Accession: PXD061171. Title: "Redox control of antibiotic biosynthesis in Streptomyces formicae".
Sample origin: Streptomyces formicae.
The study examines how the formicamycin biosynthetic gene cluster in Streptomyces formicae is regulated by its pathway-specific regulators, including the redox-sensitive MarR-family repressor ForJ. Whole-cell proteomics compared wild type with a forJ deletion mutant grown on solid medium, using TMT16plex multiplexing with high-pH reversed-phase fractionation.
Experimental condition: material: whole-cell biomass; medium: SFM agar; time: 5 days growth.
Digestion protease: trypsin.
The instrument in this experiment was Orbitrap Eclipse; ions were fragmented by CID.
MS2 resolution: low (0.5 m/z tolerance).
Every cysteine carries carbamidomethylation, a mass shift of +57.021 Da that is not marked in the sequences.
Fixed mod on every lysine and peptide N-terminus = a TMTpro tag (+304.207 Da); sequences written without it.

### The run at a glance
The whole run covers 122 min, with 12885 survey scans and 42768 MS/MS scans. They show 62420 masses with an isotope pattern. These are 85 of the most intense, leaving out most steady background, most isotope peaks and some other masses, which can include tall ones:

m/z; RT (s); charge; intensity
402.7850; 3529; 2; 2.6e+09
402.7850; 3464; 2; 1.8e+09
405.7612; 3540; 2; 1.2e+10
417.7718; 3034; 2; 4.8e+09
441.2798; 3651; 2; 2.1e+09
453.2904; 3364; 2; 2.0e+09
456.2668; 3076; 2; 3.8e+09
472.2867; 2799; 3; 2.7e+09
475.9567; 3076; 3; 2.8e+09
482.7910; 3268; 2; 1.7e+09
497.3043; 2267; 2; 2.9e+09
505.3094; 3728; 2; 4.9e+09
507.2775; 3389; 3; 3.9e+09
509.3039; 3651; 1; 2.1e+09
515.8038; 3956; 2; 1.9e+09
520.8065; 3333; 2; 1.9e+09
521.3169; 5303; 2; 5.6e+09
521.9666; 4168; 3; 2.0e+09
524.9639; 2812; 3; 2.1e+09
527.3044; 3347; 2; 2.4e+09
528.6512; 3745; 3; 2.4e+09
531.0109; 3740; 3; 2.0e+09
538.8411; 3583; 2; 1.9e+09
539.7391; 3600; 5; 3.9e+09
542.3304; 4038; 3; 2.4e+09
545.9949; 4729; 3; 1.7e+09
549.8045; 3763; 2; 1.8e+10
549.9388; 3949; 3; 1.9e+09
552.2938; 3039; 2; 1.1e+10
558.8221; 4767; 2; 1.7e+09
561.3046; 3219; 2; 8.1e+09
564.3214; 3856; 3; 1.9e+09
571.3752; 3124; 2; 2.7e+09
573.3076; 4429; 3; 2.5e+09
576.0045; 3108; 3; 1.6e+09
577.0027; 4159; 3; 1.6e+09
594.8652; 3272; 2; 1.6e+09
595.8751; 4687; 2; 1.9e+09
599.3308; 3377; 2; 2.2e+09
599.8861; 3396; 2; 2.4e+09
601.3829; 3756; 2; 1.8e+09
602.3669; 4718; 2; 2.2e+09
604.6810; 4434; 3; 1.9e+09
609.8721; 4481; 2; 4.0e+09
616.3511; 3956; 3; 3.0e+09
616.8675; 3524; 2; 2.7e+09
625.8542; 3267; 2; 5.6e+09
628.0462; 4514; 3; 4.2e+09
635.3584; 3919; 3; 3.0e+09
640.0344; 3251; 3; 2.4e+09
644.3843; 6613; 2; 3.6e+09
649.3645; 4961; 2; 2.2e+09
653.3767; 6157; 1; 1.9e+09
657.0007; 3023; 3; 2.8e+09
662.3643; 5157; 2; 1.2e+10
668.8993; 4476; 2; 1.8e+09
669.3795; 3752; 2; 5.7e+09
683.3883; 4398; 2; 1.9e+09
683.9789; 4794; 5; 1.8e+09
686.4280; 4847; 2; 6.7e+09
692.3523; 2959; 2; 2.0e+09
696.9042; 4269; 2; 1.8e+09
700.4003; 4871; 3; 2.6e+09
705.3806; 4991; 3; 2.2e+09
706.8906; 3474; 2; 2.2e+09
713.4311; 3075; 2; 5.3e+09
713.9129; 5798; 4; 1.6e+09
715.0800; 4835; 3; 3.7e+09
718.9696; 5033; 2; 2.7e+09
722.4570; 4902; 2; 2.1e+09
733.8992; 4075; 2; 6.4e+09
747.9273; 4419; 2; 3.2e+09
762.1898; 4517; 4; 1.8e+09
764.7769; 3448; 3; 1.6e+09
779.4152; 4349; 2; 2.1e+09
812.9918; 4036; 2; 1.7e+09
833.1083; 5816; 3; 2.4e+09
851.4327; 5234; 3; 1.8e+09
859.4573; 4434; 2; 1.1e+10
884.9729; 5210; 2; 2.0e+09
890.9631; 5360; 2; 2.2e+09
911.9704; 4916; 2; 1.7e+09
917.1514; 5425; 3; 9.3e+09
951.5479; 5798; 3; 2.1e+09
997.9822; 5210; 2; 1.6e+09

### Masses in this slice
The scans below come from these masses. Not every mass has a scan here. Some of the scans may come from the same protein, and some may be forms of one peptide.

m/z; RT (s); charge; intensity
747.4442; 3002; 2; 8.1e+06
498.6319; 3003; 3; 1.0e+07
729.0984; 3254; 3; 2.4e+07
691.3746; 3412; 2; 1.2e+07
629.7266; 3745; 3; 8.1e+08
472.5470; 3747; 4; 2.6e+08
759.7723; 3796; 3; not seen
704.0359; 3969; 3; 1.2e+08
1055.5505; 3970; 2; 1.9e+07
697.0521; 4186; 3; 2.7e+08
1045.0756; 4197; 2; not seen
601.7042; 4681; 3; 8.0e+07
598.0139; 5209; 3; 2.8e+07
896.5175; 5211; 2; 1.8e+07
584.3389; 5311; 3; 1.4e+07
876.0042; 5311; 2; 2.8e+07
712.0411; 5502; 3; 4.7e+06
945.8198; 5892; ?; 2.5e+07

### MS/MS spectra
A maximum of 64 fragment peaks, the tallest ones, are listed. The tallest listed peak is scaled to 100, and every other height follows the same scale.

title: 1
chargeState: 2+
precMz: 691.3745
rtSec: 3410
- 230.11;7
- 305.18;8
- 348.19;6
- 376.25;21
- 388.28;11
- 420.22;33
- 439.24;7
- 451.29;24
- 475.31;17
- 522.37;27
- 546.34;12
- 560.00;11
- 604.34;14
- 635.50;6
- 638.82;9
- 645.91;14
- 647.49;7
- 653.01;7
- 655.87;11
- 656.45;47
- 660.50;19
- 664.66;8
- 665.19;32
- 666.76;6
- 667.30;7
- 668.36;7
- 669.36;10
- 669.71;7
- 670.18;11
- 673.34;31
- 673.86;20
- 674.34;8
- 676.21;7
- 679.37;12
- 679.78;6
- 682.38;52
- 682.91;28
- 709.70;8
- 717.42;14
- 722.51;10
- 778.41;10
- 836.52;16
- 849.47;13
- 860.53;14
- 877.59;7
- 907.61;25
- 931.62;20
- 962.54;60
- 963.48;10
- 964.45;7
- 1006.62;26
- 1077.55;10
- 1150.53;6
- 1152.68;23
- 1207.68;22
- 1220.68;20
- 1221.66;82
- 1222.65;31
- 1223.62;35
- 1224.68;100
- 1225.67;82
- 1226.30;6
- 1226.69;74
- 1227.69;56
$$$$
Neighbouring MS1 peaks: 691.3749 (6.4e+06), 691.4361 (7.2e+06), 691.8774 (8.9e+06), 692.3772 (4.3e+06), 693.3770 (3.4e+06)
Interpreted peaks: y6 665.19; y7 +L 778.41; y8 +A 849.47; y9 +L 962.54; b1 +D 420.22; b3 +LA 604.34; b4 +L 717.42; b5 +C 877.59; b9 1207.68; y6-H2O 647.49; precursor-H2O^2 682.38; y9 M+1 963.48
Interpretation: DLALCSTAAR - near certain, 99%
From: Phosphohistidine phosphatase SixA (KY5_1713c, A0A291Q4R7)

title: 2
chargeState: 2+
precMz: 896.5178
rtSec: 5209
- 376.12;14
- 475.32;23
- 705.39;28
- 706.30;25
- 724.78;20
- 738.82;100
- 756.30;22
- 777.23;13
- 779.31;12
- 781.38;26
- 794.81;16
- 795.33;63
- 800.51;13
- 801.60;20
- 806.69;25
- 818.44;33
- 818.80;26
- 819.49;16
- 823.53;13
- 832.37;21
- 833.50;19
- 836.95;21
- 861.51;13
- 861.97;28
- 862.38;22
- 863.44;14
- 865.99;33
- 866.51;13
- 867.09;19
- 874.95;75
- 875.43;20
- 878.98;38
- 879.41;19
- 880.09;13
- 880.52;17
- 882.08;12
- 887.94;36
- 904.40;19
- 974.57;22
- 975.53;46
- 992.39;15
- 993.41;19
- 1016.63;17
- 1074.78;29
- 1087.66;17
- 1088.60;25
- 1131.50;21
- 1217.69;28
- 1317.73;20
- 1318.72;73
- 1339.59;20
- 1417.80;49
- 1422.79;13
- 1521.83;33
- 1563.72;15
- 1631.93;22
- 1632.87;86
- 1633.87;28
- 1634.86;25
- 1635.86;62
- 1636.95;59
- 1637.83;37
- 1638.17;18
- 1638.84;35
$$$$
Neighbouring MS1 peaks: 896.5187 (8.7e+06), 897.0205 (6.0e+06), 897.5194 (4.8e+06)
Interpreted peaks: y8 832.37; y10 +AA 974.57; y11 +I 1087.66; y13 +TE 1317.73; b1 +A 376.12; b2 +V 475.32; b4 +TE 705.39; b5 +I 818.44; b5-H2O 800.51; a6 861.51
Interpretation: AVTEIAAGSGLFVPR - very likely, 90%
From: L-gulono-1,4-lactone oxidase (KY5_1402, A0A291Q3T0)

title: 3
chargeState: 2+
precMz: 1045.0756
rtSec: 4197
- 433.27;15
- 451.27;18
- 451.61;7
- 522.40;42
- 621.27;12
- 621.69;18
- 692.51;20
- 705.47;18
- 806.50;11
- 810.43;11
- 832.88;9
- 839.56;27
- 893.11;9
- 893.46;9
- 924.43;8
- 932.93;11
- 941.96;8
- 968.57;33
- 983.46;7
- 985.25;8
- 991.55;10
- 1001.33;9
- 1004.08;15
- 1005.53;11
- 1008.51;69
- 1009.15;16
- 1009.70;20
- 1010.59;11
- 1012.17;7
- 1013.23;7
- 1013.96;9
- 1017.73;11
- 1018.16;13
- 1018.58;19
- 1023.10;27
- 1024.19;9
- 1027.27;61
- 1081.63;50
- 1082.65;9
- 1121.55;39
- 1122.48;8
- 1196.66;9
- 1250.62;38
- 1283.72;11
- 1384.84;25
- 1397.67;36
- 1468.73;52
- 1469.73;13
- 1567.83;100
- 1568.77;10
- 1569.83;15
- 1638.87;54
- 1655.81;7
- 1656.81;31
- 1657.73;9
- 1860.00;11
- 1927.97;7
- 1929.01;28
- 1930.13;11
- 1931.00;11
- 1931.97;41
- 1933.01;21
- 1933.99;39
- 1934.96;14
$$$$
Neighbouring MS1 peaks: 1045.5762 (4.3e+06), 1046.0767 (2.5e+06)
Interpreted peaks: y1 +K 451.27; y2 +A 522.40; y4 +AV 692.51; y5 +F 839.56; y6 +E 968.57; y7 +I 1081.63; y8 +D 1196.66; y9 +S 1283.72; y10 +T 1384.84; y12 +GQ 1569.83; y13 +S 1656.81; b1 +Q 433.27; b4 +SGQ 705.47; b5 +T 806.50; b6 +S 893.46; b7 +D 1008.51; b8 +I 1121.55; b9 +E 1250.62; b10 +F 1397.67; b11 +A 1468.73; b12 +V 1567.83; b13 +A 1638.87; b7-NH3 991.55; y7 M+1 1082.65; b8 M+1 1122.48; b11 M+1 1469.73; b12 M+1 1568.77; y13 M+1 1657.73
Interpretation: QSGQTSDIEFAVAK - near certain, 99%
From: Putative lipoprotein (KY5_5303, A0A291QF37)

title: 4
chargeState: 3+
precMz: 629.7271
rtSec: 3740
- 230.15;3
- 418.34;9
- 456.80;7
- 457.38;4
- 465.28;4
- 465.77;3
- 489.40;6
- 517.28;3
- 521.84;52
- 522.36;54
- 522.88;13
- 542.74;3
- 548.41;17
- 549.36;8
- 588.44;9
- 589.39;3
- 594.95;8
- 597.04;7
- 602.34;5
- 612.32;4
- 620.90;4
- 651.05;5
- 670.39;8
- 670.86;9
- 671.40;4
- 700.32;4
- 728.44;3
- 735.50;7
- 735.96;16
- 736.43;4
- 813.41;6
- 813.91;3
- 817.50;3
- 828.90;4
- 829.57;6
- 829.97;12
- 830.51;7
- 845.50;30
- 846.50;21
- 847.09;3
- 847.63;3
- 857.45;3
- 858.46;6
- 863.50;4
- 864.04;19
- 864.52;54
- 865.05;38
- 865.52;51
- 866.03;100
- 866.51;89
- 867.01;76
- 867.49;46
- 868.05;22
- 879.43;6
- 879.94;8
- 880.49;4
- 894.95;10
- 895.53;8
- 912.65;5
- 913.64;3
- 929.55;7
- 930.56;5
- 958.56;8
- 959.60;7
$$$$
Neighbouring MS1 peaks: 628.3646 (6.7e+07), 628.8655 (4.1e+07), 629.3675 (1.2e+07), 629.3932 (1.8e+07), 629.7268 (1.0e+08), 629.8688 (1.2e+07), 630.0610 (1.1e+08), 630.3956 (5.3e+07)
Interpreted peaks: y2 +PK 548.41; y5 +PQR 929.55; y5^2 465.28; y6^2 +L 521.84; y10^2 735.50; b1 +L 418.34; b2 +A 489.40; b3 +V 588.44; b5 +QE 845.50; b6 +L 958.56; b9^2 +PQR 670.86; y2 M+1 549.36; b3 M+1 589.39; y5 M+1 930.56
Interpretation: LAVQELPQRPK - very likely, 90%
From: Phosphohistidine phosphatase SixA (KY5_1713c, A0A291Q4R7)

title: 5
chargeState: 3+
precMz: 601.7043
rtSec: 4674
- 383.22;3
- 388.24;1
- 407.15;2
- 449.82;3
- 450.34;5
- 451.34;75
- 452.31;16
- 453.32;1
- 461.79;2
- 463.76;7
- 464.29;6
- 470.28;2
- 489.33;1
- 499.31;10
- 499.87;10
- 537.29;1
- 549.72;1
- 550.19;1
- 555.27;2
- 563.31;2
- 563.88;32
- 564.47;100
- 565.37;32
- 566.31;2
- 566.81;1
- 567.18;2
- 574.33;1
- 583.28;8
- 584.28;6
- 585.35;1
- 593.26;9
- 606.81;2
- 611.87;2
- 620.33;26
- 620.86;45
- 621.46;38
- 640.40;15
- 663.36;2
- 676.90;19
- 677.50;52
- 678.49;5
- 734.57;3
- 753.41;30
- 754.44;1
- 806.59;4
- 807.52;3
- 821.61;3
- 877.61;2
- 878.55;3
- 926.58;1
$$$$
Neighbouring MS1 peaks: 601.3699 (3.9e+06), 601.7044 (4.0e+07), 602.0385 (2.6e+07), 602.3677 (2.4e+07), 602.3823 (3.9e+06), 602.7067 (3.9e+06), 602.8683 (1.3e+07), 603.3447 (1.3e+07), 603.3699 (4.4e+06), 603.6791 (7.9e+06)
Interpreted peaks: y1 +K 451.34; y2 +L 564.47; y3 +I 677.50; y4 +E 806.59; y5 +A 877.61; b6^2 463.76; b7^2 +A 499.31; b8^2 +E 563.88; b9^2 +I 620.33; b10^2 +L 676.90; y1 M+1 452.31; y2 M+1 565.37; y3 M+1 678.49; y4 M+1 807.52
Interpretation: HLSNGLAEILK - near certain, 99%
From: 2-epi-5-epi-valiolone synthase (KY5_0702, A0A291Q1V0)

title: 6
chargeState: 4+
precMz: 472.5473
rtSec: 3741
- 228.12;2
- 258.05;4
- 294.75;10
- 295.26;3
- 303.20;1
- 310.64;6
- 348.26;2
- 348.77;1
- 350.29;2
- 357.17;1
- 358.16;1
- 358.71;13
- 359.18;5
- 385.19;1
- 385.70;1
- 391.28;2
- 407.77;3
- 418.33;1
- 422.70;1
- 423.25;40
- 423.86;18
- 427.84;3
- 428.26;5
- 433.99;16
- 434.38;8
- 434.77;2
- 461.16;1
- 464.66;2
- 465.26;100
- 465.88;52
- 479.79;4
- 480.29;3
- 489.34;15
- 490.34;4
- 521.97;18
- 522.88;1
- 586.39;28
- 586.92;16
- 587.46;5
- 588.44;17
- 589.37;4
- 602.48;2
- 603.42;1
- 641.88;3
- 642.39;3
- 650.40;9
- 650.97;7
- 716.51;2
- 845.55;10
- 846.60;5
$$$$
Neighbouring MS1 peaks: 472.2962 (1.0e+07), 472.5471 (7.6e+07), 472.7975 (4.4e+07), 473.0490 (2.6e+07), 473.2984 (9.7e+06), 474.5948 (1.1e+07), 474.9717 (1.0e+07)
The same neutral mass as scan 4, in a different charge state and at about the same time. Shared peaks include that scan's b2, b3, b5, y5^2 and y6^2.
Interpreted peaks: y5^2 465.26; y6^2 +L 521.97; y7^2 +E 586.39; y8^2 +Q 650.40; y8^3 433.99; b2 +LA 489.34; b3 +V 588.44; b3^2 294.75; b4 +Q 716.51; b4^2 358.71; b5 +E 845.55; b5^2 423.25; b6^2 +L 479.79; b2 M+1 490.34; b3 M+1 589.37; b5 M+1 846.60
Interpretation: LAVQELPQRPK - near certain, 99%
From: Phosphohistidine phosphatase SixA (KY5_1713c, A0A291Q4R7)

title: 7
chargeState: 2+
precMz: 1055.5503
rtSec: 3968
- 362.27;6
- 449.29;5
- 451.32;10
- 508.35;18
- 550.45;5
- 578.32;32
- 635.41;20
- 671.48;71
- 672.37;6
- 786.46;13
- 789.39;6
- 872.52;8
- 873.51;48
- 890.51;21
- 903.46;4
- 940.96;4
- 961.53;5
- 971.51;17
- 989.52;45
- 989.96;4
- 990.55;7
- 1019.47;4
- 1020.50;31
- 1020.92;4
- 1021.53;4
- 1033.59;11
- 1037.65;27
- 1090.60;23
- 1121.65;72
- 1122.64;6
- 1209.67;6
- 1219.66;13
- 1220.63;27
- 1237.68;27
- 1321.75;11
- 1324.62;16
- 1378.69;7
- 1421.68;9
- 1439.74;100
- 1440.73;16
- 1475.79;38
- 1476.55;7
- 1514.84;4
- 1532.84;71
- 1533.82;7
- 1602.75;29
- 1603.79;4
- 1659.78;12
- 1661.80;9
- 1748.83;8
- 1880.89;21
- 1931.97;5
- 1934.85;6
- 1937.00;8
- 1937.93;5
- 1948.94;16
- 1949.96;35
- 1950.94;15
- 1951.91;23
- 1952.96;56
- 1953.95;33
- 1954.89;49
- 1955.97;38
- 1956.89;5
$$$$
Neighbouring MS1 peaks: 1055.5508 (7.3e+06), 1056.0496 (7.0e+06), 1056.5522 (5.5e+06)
Interpreted peaks: y1 +K 451.32; y2 +G 508.35; y3 +Y 671.48; y4 +D 786.46; y5 +S 873.51; y6 +F 1020.50; y7 +T 1121.65; y8 +V 1220.63; y9 +T 1321.75; y10 +G 1378.69; y11 +P 1475.79; y12 +G 1532.84; y13 +E 1661.80; y14 +S 1748.83; b1 +G 362.27; b2 +S 449.29; b3 +E 578.32; b4 +G 635.41; b6 +PG 789.39; b7 +T 890.51; b8 +V 989.52; b9 +T 1090.60; b10 +F 1237.68; b11 +S 1324.62; b12 +D 1439.74; b13 +Y 1602.75; b14 +G 1659.78; y12-H2O 1514.84; b7-H2O 872.52; b8-H2O 971.51; b10-H2O 1219.66; b12-H2O 1421.68; a3 550.45; a8 961.53; a10 1209.67; y3 M+1 672.37; y7 M+1 1122.64; b12 M+1 1440.73; y12 M+1 1533.82; b13 M+1 1603.79
Interpretation: GSEGPGTVTFSDYGK - near certain, 99%
From: Putative lipoprotein (KY5_5303, A0A291QF37)

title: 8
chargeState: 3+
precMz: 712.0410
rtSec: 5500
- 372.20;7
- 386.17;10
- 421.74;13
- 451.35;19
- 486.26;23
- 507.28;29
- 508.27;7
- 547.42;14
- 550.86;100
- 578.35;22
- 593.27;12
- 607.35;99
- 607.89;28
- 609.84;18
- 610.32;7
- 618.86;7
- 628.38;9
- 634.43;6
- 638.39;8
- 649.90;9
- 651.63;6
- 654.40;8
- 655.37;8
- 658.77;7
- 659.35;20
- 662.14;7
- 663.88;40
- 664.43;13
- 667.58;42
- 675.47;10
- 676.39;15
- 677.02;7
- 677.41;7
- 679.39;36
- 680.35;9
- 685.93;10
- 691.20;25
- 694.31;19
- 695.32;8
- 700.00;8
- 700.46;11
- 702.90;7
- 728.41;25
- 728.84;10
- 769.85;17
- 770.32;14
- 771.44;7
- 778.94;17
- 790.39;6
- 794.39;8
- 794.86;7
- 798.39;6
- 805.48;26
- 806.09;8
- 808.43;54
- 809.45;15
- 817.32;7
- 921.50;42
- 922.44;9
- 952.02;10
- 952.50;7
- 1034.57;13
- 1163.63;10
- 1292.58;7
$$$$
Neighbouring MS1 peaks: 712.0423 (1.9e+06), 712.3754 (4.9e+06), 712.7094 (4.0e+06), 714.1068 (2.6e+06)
Interpreted peaks: y4 507.28; y5 +A 578.35; y6 +T 679.39; y7 +E 808.43; y8 +I 921.50; y9 +L 1034.57; y10 +E 1163.63; y11 +E 1292.58; y14^2 +SHA 794.39; b2 +LE 547.42; b3 +S 634.43; b4^2 +H 386.17; b5^2 +A 421.74; b6^2 +E 486.26; b7^2 +E 550.86; b8^2 +L 607.35; b9^2 +I 663.88; b10^2 +E 728.41; b11^2 +T 778.94; b14^2 +AFQ 952.02; y7-H2O 790.39; b12-H2O^2 805.48; y4 M+1 508.27; y6 M+1 680.35; y7 M+1 809.45; y8 M+1 922.44
Interpretation: LESHAEELIETAFQGR - near certain, 99%
From: 2-epi-5-epi-valiolone synthase (KY5_0702, A0A291Q1V0)

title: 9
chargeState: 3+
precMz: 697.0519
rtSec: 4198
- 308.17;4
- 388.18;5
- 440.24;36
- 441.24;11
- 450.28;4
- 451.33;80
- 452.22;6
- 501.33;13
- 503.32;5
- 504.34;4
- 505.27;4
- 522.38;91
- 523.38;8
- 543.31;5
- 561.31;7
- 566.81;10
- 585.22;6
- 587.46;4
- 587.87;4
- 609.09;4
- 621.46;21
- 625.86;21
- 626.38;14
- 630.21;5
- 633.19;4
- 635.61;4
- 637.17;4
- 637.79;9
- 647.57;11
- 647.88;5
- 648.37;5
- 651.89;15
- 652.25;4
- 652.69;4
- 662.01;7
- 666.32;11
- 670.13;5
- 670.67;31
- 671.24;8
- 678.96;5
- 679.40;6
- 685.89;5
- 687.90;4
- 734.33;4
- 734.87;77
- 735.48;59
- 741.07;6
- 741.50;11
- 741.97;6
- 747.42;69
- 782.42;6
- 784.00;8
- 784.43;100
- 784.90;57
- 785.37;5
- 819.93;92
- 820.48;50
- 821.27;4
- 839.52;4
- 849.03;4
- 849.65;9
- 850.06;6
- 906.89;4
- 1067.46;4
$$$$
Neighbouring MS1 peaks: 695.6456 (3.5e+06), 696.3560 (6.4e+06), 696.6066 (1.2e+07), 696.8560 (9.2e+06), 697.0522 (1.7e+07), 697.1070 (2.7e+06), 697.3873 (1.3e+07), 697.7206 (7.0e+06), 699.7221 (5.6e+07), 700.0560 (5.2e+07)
Same neutral mass as scan 3, at another charge and at about the same time. Shared peaks include that scan's y1, y2 and y5.
Interpreted peaks: y1 +K 451.33; y2 +A 522.38; y3 +V 621.46; y5 +FA 839.52; b8^2 561.31; b9^2 +E 625.86; b11^2 +FA 734.87; b12^2 +V 784.43; b13^2 +A 819.93; b2-NH3 503.32; y1 M+1 452.22; y2 M+1 523.38
Interpretation: QSGQTSDIEFAVAK - very likely, 90%
From: Putative lipoprotein (KY5_5303, A0A291QF37)

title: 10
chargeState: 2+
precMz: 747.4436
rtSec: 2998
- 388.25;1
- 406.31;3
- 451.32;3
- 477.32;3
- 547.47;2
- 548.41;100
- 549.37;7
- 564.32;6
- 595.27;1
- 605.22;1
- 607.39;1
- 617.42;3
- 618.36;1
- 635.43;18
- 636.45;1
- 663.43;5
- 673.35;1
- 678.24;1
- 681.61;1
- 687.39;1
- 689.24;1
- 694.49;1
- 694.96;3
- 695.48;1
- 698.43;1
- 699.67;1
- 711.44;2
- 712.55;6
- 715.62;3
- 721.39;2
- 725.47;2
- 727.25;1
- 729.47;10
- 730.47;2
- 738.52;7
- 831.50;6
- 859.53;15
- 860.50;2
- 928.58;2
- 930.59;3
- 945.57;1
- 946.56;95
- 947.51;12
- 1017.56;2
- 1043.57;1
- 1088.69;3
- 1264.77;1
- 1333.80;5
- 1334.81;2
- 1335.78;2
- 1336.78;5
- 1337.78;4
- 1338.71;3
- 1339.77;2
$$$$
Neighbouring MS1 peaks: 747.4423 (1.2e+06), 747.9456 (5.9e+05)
Interpreted peaks: y1 +K 451.32; y2 +P 548.41; y3 +D 663.43; y5 +PV 859.53; y6 +A 930.59; y7 +S 1017.56; y8 +A 1088.69; b1 +T 406.31; b2 +A 477.32; b3 +S 564.32; b4 +A 635.43; b6 +PV 831.50; b7 +D 946.56; b8 +P 1043.57; b4-H2O 617.42; precursor-H2O^2 738.52; y2 M+1 549.37; b4-H2O M+1 618.36; b4 M+1 636.45; y5 M+1 860.50; b7 M+1 947.51
Interpretation: TASAPVDPK - near certain, 99%
From: Protein translocase subunit SecD (secD, A0A291Q484)

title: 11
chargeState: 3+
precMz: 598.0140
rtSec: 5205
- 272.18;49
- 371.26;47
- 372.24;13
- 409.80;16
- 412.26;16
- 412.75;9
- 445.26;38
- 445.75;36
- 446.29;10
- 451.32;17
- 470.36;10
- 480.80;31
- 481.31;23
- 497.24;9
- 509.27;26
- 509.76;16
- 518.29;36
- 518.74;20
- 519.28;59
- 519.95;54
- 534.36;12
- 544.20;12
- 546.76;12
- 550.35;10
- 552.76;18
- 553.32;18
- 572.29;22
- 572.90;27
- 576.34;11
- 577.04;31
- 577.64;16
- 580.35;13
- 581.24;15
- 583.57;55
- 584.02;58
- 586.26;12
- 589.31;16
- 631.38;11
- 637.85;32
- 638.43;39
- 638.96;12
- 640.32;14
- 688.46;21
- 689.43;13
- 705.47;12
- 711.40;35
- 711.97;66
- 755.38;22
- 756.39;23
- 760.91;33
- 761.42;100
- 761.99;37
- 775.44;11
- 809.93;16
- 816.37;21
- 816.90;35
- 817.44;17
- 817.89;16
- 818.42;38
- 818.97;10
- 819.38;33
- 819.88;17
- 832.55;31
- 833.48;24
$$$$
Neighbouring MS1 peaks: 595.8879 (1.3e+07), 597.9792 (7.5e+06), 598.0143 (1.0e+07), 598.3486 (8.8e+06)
The same neutral mass as scan 2, in a different charge state and at about the same time. The peaks in common include that scan's b4, b5 and y8.
Interpreted peaks: y2 +PR 272.18; y3 +V 371.26; y4 +F 518.29; y5 +L 631.38; y6 +G 688.46; y7 +S 775.44; y8 +G 832.55; b3 +AVT 576.34; b4 +E 705.47; b5 +I 818.42; b7^2 +AA 480.80; b8^2 +G 509.27; b9^2 +S 552.76; b10^2 +G 581.24; b11^2 +L 637.85; b12^2 +F 711.40; b13^2 +V 761.42; y3 M+1 372.24
Interpretation: AVTEIAAGSGLFVPR - very likely, 90%
From: L-gulono-1,4-lactone oxidase (KY5_1402, A0A291Q3T0)

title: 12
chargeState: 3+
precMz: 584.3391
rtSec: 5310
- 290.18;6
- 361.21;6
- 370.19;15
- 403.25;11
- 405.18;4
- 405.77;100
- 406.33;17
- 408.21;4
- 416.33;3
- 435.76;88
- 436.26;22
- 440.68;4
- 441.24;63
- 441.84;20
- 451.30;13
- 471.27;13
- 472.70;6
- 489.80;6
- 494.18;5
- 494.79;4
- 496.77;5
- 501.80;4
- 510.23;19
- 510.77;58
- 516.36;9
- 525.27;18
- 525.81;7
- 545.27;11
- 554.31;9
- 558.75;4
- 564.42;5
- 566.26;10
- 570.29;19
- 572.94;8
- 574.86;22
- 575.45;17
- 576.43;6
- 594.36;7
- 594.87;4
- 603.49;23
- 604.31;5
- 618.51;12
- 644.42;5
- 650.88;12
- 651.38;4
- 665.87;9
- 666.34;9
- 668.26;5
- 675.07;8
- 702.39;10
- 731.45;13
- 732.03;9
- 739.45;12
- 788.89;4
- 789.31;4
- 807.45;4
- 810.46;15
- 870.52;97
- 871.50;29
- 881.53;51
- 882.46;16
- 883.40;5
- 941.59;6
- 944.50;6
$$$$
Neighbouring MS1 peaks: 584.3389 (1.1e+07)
Interpreted peaks: y2 +DR 290.18; y3 +L 403.25; y4 +L 516.36; y5 +S 603.49; y6 +V 702.39; y8 +PA 870.52; y8^2 435.76; y9 +A 941.59; y9^2 471.27; b4 739.45; b5 +A 810.46; b5^2 405.77; b6 +A 881.53; b6^2 441.24; b7^2 +P 489.80; b8^2 +A 525.27; b9^2 +V 574.86; b10^2 +S 618.51; b11^2 +L 675.07; b12^2 +L 731.45; b11-H2O^2 665.87; y5 M+1 604.31; y8 M+1 871.50; b6 M+1 882.46
Interpretation: LGTYAAPAVSLLDR - near certain, 99%
From: 2-epi-5-epi-valiolone synthase (KY5_0702, A0A291Q1V0)

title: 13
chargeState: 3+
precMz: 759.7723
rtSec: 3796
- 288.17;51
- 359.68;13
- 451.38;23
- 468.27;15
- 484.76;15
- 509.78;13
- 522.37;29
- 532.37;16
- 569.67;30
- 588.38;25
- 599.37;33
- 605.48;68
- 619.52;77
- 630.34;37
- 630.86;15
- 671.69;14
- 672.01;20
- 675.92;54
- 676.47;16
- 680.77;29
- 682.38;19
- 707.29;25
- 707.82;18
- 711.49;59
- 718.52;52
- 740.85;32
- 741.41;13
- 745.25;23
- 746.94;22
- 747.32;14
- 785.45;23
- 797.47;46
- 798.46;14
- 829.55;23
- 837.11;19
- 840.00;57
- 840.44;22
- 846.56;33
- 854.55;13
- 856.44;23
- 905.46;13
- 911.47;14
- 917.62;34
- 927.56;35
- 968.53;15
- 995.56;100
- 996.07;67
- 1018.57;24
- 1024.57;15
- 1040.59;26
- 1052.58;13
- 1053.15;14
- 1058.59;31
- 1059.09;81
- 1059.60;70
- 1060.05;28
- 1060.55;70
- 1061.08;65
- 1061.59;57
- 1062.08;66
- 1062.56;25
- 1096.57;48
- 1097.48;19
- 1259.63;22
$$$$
Interpreted peaks: y2 +LR 288.17; y5 +PVD 599.37; y7 +GE 785.45; y8 +A 856.44; y9 +A 927.56; y10 +I 1040.59; b6^2 619.52; b7^2 +I 675.92; b8^2 +A 711.49; b9^2 +A 746.94; b11^2 +GE 840.00; b14^2 +PVD 995.56; b15^2 +L 1052.58
Interpretation: KTENGVIAAGEPVDLR - near certain, 99%
From: Putative cytochrome P450 hydroxylase (KY5_0744, A0A291Q2D2)

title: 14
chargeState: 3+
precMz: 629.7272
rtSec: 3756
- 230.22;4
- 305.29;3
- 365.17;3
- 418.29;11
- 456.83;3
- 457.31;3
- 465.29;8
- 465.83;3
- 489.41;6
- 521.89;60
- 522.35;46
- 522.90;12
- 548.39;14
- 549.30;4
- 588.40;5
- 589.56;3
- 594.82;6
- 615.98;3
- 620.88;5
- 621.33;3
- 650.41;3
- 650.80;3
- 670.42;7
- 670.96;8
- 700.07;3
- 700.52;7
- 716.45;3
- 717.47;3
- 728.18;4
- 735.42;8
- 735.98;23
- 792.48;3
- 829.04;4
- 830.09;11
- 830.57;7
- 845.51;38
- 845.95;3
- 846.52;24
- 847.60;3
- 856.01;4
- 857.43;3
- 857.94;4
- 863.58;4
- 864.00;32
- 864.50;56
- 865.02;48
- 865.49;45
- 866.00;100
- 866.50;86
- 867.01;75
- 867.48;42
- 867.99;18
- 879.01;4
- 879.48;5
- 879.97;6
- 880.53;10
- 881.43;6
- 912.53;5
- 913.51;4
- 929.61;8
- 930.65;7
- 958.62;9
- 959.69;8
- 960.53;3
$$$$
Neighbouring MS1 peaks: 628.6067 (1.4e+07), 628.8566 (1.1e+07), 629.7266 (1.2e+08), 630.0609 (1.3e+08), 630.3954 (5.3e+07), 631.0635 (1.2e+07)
The same precursor as scan 4 and at about the same time. Recurring here: scan 4's b5, b6, b9^2, y2, y5, y5^2, y6^2 and y10^2.
Interpreted peaks: y2 +PK 548.39; y5 +PQR 929.61; y5^2 465.29; y6^2 +L 521.89; y8^2 +QE 650.41; y9^2 +V 700.07; y10^2 +A 735.42; b1 +L 418.29; b2 +A 489.41; b3 +V 588.40; b4 +Q 716.45; b5 +E 845.51; b6 +L 958.62; b9^2 +PQR 670.42; y2 M+1 549.30
Interpretation: LAVQELPQRPK - very likely, 90%
From: Phosphohistidine phosphatase SixA (KY5_1713c, A0A291Q4R7)

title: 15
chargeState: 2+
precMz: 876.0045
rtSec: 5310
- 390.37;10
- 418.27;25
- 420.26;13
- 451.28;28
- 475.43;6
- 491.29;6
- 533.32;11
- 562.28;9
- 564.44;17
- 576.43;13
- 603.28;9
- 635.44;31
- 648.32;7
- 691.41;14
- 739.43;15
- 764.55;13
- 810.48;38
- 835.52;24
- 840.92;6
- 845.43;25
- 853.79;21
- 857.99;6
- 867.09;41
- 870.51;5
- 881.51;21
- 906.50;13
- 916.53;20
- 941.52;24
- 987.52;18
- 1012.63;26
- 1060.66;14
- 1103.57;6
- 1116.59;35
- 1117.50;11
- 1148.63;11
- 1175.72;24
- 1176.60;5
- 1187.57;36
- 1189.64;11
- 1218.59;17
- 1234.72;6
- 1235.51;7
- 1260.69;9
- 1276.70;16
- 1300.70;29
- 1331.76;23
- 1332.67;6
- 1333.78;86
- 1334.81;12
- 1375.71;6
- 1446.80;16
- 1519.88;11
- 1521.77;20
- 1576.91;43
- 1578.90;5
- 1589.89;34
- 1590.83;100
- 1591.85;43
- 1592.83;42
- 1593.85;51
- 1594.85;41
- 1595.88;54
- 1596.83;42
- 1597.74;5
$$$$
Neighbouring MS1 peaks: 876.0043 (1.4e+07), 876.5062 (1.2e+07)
The same neutral mass as scan 12, at another charge and at about the same time. Recurring here: that scan's b4, b5, b6, y5, y8 and y9.
Interpreted peaks: y5 603.28; y8 +PAV 870.51; y9 +A 941.52; y10 +A 1012.63; y11 +Y 1175.72; y12 +T 1276.70; y13 +G 1333.78; b1 +L 418.27; b2 +G 475.43; b3 +T 576.43; b4 +Y 739.43; b5 +A 810.48; b6 +A 881.51; b9 +PAV 1148.63; b13 1576.91; a1 390.37; precursor-H2O^2 867.09; y11 M+1 1176.60; y13 M+1 1334.81
Interpretation: LGTYAAPAVSLLDR - near certain, 99%
From: 2-epi-5-epi-valiolone synthase (KY5_0702, A0A291Q1V0)

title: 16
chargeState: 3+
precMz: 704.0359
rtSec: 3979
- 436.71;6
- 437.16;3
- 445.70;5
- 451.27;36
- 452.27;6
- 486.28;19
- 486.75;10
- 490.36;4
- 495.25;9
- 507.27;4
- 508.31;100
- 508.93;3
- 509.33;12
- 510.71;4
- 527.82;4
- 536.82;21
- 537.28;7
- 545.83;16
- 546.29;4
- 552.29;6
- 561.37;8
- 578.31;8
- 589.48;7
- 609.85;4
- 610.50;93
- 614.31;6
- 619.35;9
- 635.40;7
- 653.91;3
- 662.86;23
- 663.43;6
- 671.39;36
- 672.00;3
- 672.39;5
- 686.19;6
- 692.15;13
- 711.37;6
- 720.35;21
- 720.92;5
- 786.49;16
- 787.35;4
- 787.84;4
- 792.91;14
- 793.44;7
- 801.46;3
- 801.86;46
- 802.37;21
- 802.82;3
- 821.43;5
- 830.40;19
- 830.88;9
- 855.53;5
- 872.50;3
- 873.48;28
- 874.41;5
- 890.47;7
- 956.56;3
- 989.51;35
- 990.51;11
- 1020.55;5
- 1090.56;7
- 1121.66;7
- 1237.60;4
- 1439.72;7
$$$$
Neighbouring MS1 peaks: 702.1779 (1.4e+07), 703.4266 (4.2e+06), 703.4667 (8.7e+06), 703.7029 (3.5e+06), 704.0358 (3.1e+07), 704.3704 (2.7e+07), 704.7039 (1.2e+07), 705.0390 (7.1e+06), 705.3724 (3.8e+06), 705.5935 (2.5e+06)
The same neutral mass as scan 7, at another charge and at about the same time. Shared peaks include scan 7's b12, y1, y2, y3, y4, y5, y6 and y7.
Interpreted peaks: y1 +K 451.27; y2 +G 508.31; y3 +Y 671.39; y4 +D 786.49; y5 +S 873.48; y6 +F 1020.55; y6^2 510.71; y7 +T 1121.66; y7^2 561.37; b3 +GSE 578.31; b4 +G 635.40; b7 +PGT 890.47; b7^2 445.70; b8 +V 989.51; b8^2 495.25; b9 +T 1090.56; b9^2 545.83; b10 +F 1237.60; b10^2 619.35; b11^2 +S 662.86; b12 +D 1439.72; b12^2 720.35; b13^2 +Y 801.86; b14^2 +G 830.40; y2-H2O 490.36; y5-H2O 855.53; y7-H2O^2 552.29; b7-H2O 872.50; b8-H2O^2 486.28; b9-H2O^2 536.82; b11-H2O^2 653.91; b12-H2O^2 711.37; b13-H2O^2 792.91; b14-H2O^2 821.43; b10-H2O^2 or y8^2 610.50; y1 M+1 452.27; y4 M+1 787.35; y5 M+1 874.41; b8 M+1 990.51
Interpretation: GSEGPGTVTFSDYGK - near certain, 99%
From: Putative lipoprotein (KY5_5303, A0A291QF37)

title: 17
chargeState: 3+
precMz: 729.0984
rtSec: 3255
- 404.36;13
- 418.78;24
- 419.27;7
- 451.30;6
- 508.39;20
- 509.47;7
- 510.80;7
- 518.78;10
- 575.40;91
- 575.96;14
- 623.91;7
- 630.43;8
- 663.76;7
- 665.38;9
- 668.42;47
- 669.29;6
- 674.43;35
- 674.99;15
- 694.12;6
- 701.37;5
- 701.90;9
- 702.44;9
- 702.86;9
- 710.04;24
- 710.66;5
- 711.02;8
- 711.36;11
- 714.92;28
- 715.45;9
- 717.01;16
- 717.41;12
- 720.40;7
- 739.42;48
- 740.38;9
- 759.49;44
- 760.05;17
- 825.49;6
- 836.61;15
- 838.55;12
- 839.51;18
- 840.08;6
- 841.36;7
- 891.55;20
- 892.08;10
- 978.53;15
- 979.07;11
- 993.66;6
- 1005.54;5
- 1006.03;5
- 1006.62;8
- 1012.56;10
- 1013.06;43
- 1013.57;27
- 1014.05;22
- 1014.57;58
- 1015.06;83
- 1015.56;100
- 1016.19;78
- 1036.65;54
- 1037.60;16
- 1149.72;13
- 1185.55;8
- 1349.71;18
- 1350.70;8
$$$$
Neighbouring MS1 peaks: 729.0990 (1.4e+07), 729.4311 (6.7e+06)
Interpreted peaks: y1 +K 451.30; y2 +G 508.39; y3 +C 668.42; y4 +A 739.42; y5 +V 838.55; y7 +PT 1036.65; y7^2 518.78; y10 +PSE 1349.71; y11^2 +K 891.55; b1 +V 404.36; b2 +K 836.61; b2^2 418.78; b5 +PSE 1149.72; b5^2 575.40; b6^2 +P 623.91; b7^2 +T 674.43; b9^2 +VA 759.49; b10^2 +C 839.51; y2 M+1 509.47; y3 M+1 669.29; y4 M+1 740.38; y7 M+1 1037.60; y10 M+1 1350.70
Interpretation: VKPSEPTVACGK - near certain, 99%
From: Protein translocase subunit SecD (secD, A0A291Q484)

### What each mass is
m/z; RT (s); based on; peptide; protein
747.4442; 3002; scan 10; TASAPVDPK; secD
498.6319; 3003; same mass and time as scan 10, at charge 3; TASAPVDPK; secD
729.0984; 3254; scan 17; VKPSEPTVACGK; secD
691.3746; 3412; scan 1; DLALCSTAAR; Phosphohistidine phosphatase SixA (A0A291Q4R7)
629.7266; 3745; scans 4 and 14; LAVQELPQRPK; Phosphohistidine phosphatase SixA (A0A291Q4R7)
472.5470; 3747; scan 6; LAVQELPQRPK; Phosphohistidine phosphatase SixA (A0A291Q4R7)
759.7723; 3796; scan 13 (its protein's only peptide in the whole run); KTENGVIAAGEPVDLR; Putative cytochrome P450 hydroxylase (A0A291Q2D2) (rests on one peptide)
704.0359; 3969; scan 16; GSEGPGTVTFSDYGK; Putative lipoprotein (A0A291QF37)
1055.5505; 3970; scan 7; GSEGPGTVTFSDYGK; Putative lipoprotein (A0A291QF37)
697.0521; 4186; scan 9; QSGQTSDIEFAVAK; Putative lipoprotein (A0A291QF37)
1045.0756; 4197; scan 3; QSGQTSDIEFAVAK; Putative lipoprotein (A0A291QF37)
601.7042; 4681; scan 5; HLSNGLAEILK; 2-epi-5-epi-valiolone synthase (A0A291Q1V0)
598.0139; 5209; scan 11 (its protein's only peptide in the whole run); AVTEIAAGSGLFVPR; L-gulono-1,4-lactone oxidase (A0A291Q3T0) (rests on one peptide)
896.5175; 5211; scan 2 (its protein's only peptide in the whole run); AVTEIAAGSGLFVPR; L-gulono-1,4-lactone oxidase (A0A291Q3T0) (rests on one peptide)
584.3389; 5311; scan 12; LGTYAAPAVSLLDR; 2-epi-5-epi-valiolone synthase (A0A291Q1V0)
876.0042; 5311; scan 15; LGTYAAPAVSLLDR; 2-epi-5-epi-valiolone synthase (A0A291Q1V0)
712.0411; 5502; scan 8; LESHAEELIETAFQGR; 2-epi-5-epi-valiolone synthase (A0A291Q1V0)
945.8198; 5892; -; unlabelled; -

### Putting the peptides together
- Scans 1, 4, 6 and 14: 2 peptides of Phosphohistidine phosphatase SixA (KY5_1713c, A0A291Q4R7). These scans cover residues 52-61 and 68-78 of its 172 residues.
- Scans 3, 7, 9 and 16: 2 peptides of Putative lipoprotein (KY5_5303, A0A291QF37). These scans cover residues 64-77 and 198-212 of its 234 residues.
- Scans 5, 8, 12 and 15: 3 peptides of 2-epi-5-epi-valiolone synthase (KY5_0702, A0A291Q1V0). These scans cover residues 185-198, 208-218 and 231-246 of its 404 residues.
- Scans 10 and 17: 2 peptides of Protein translocase subunit SecD (secD, A0A291Q484). These scans cover residues 244-255 and 576-584 of its 586 residues.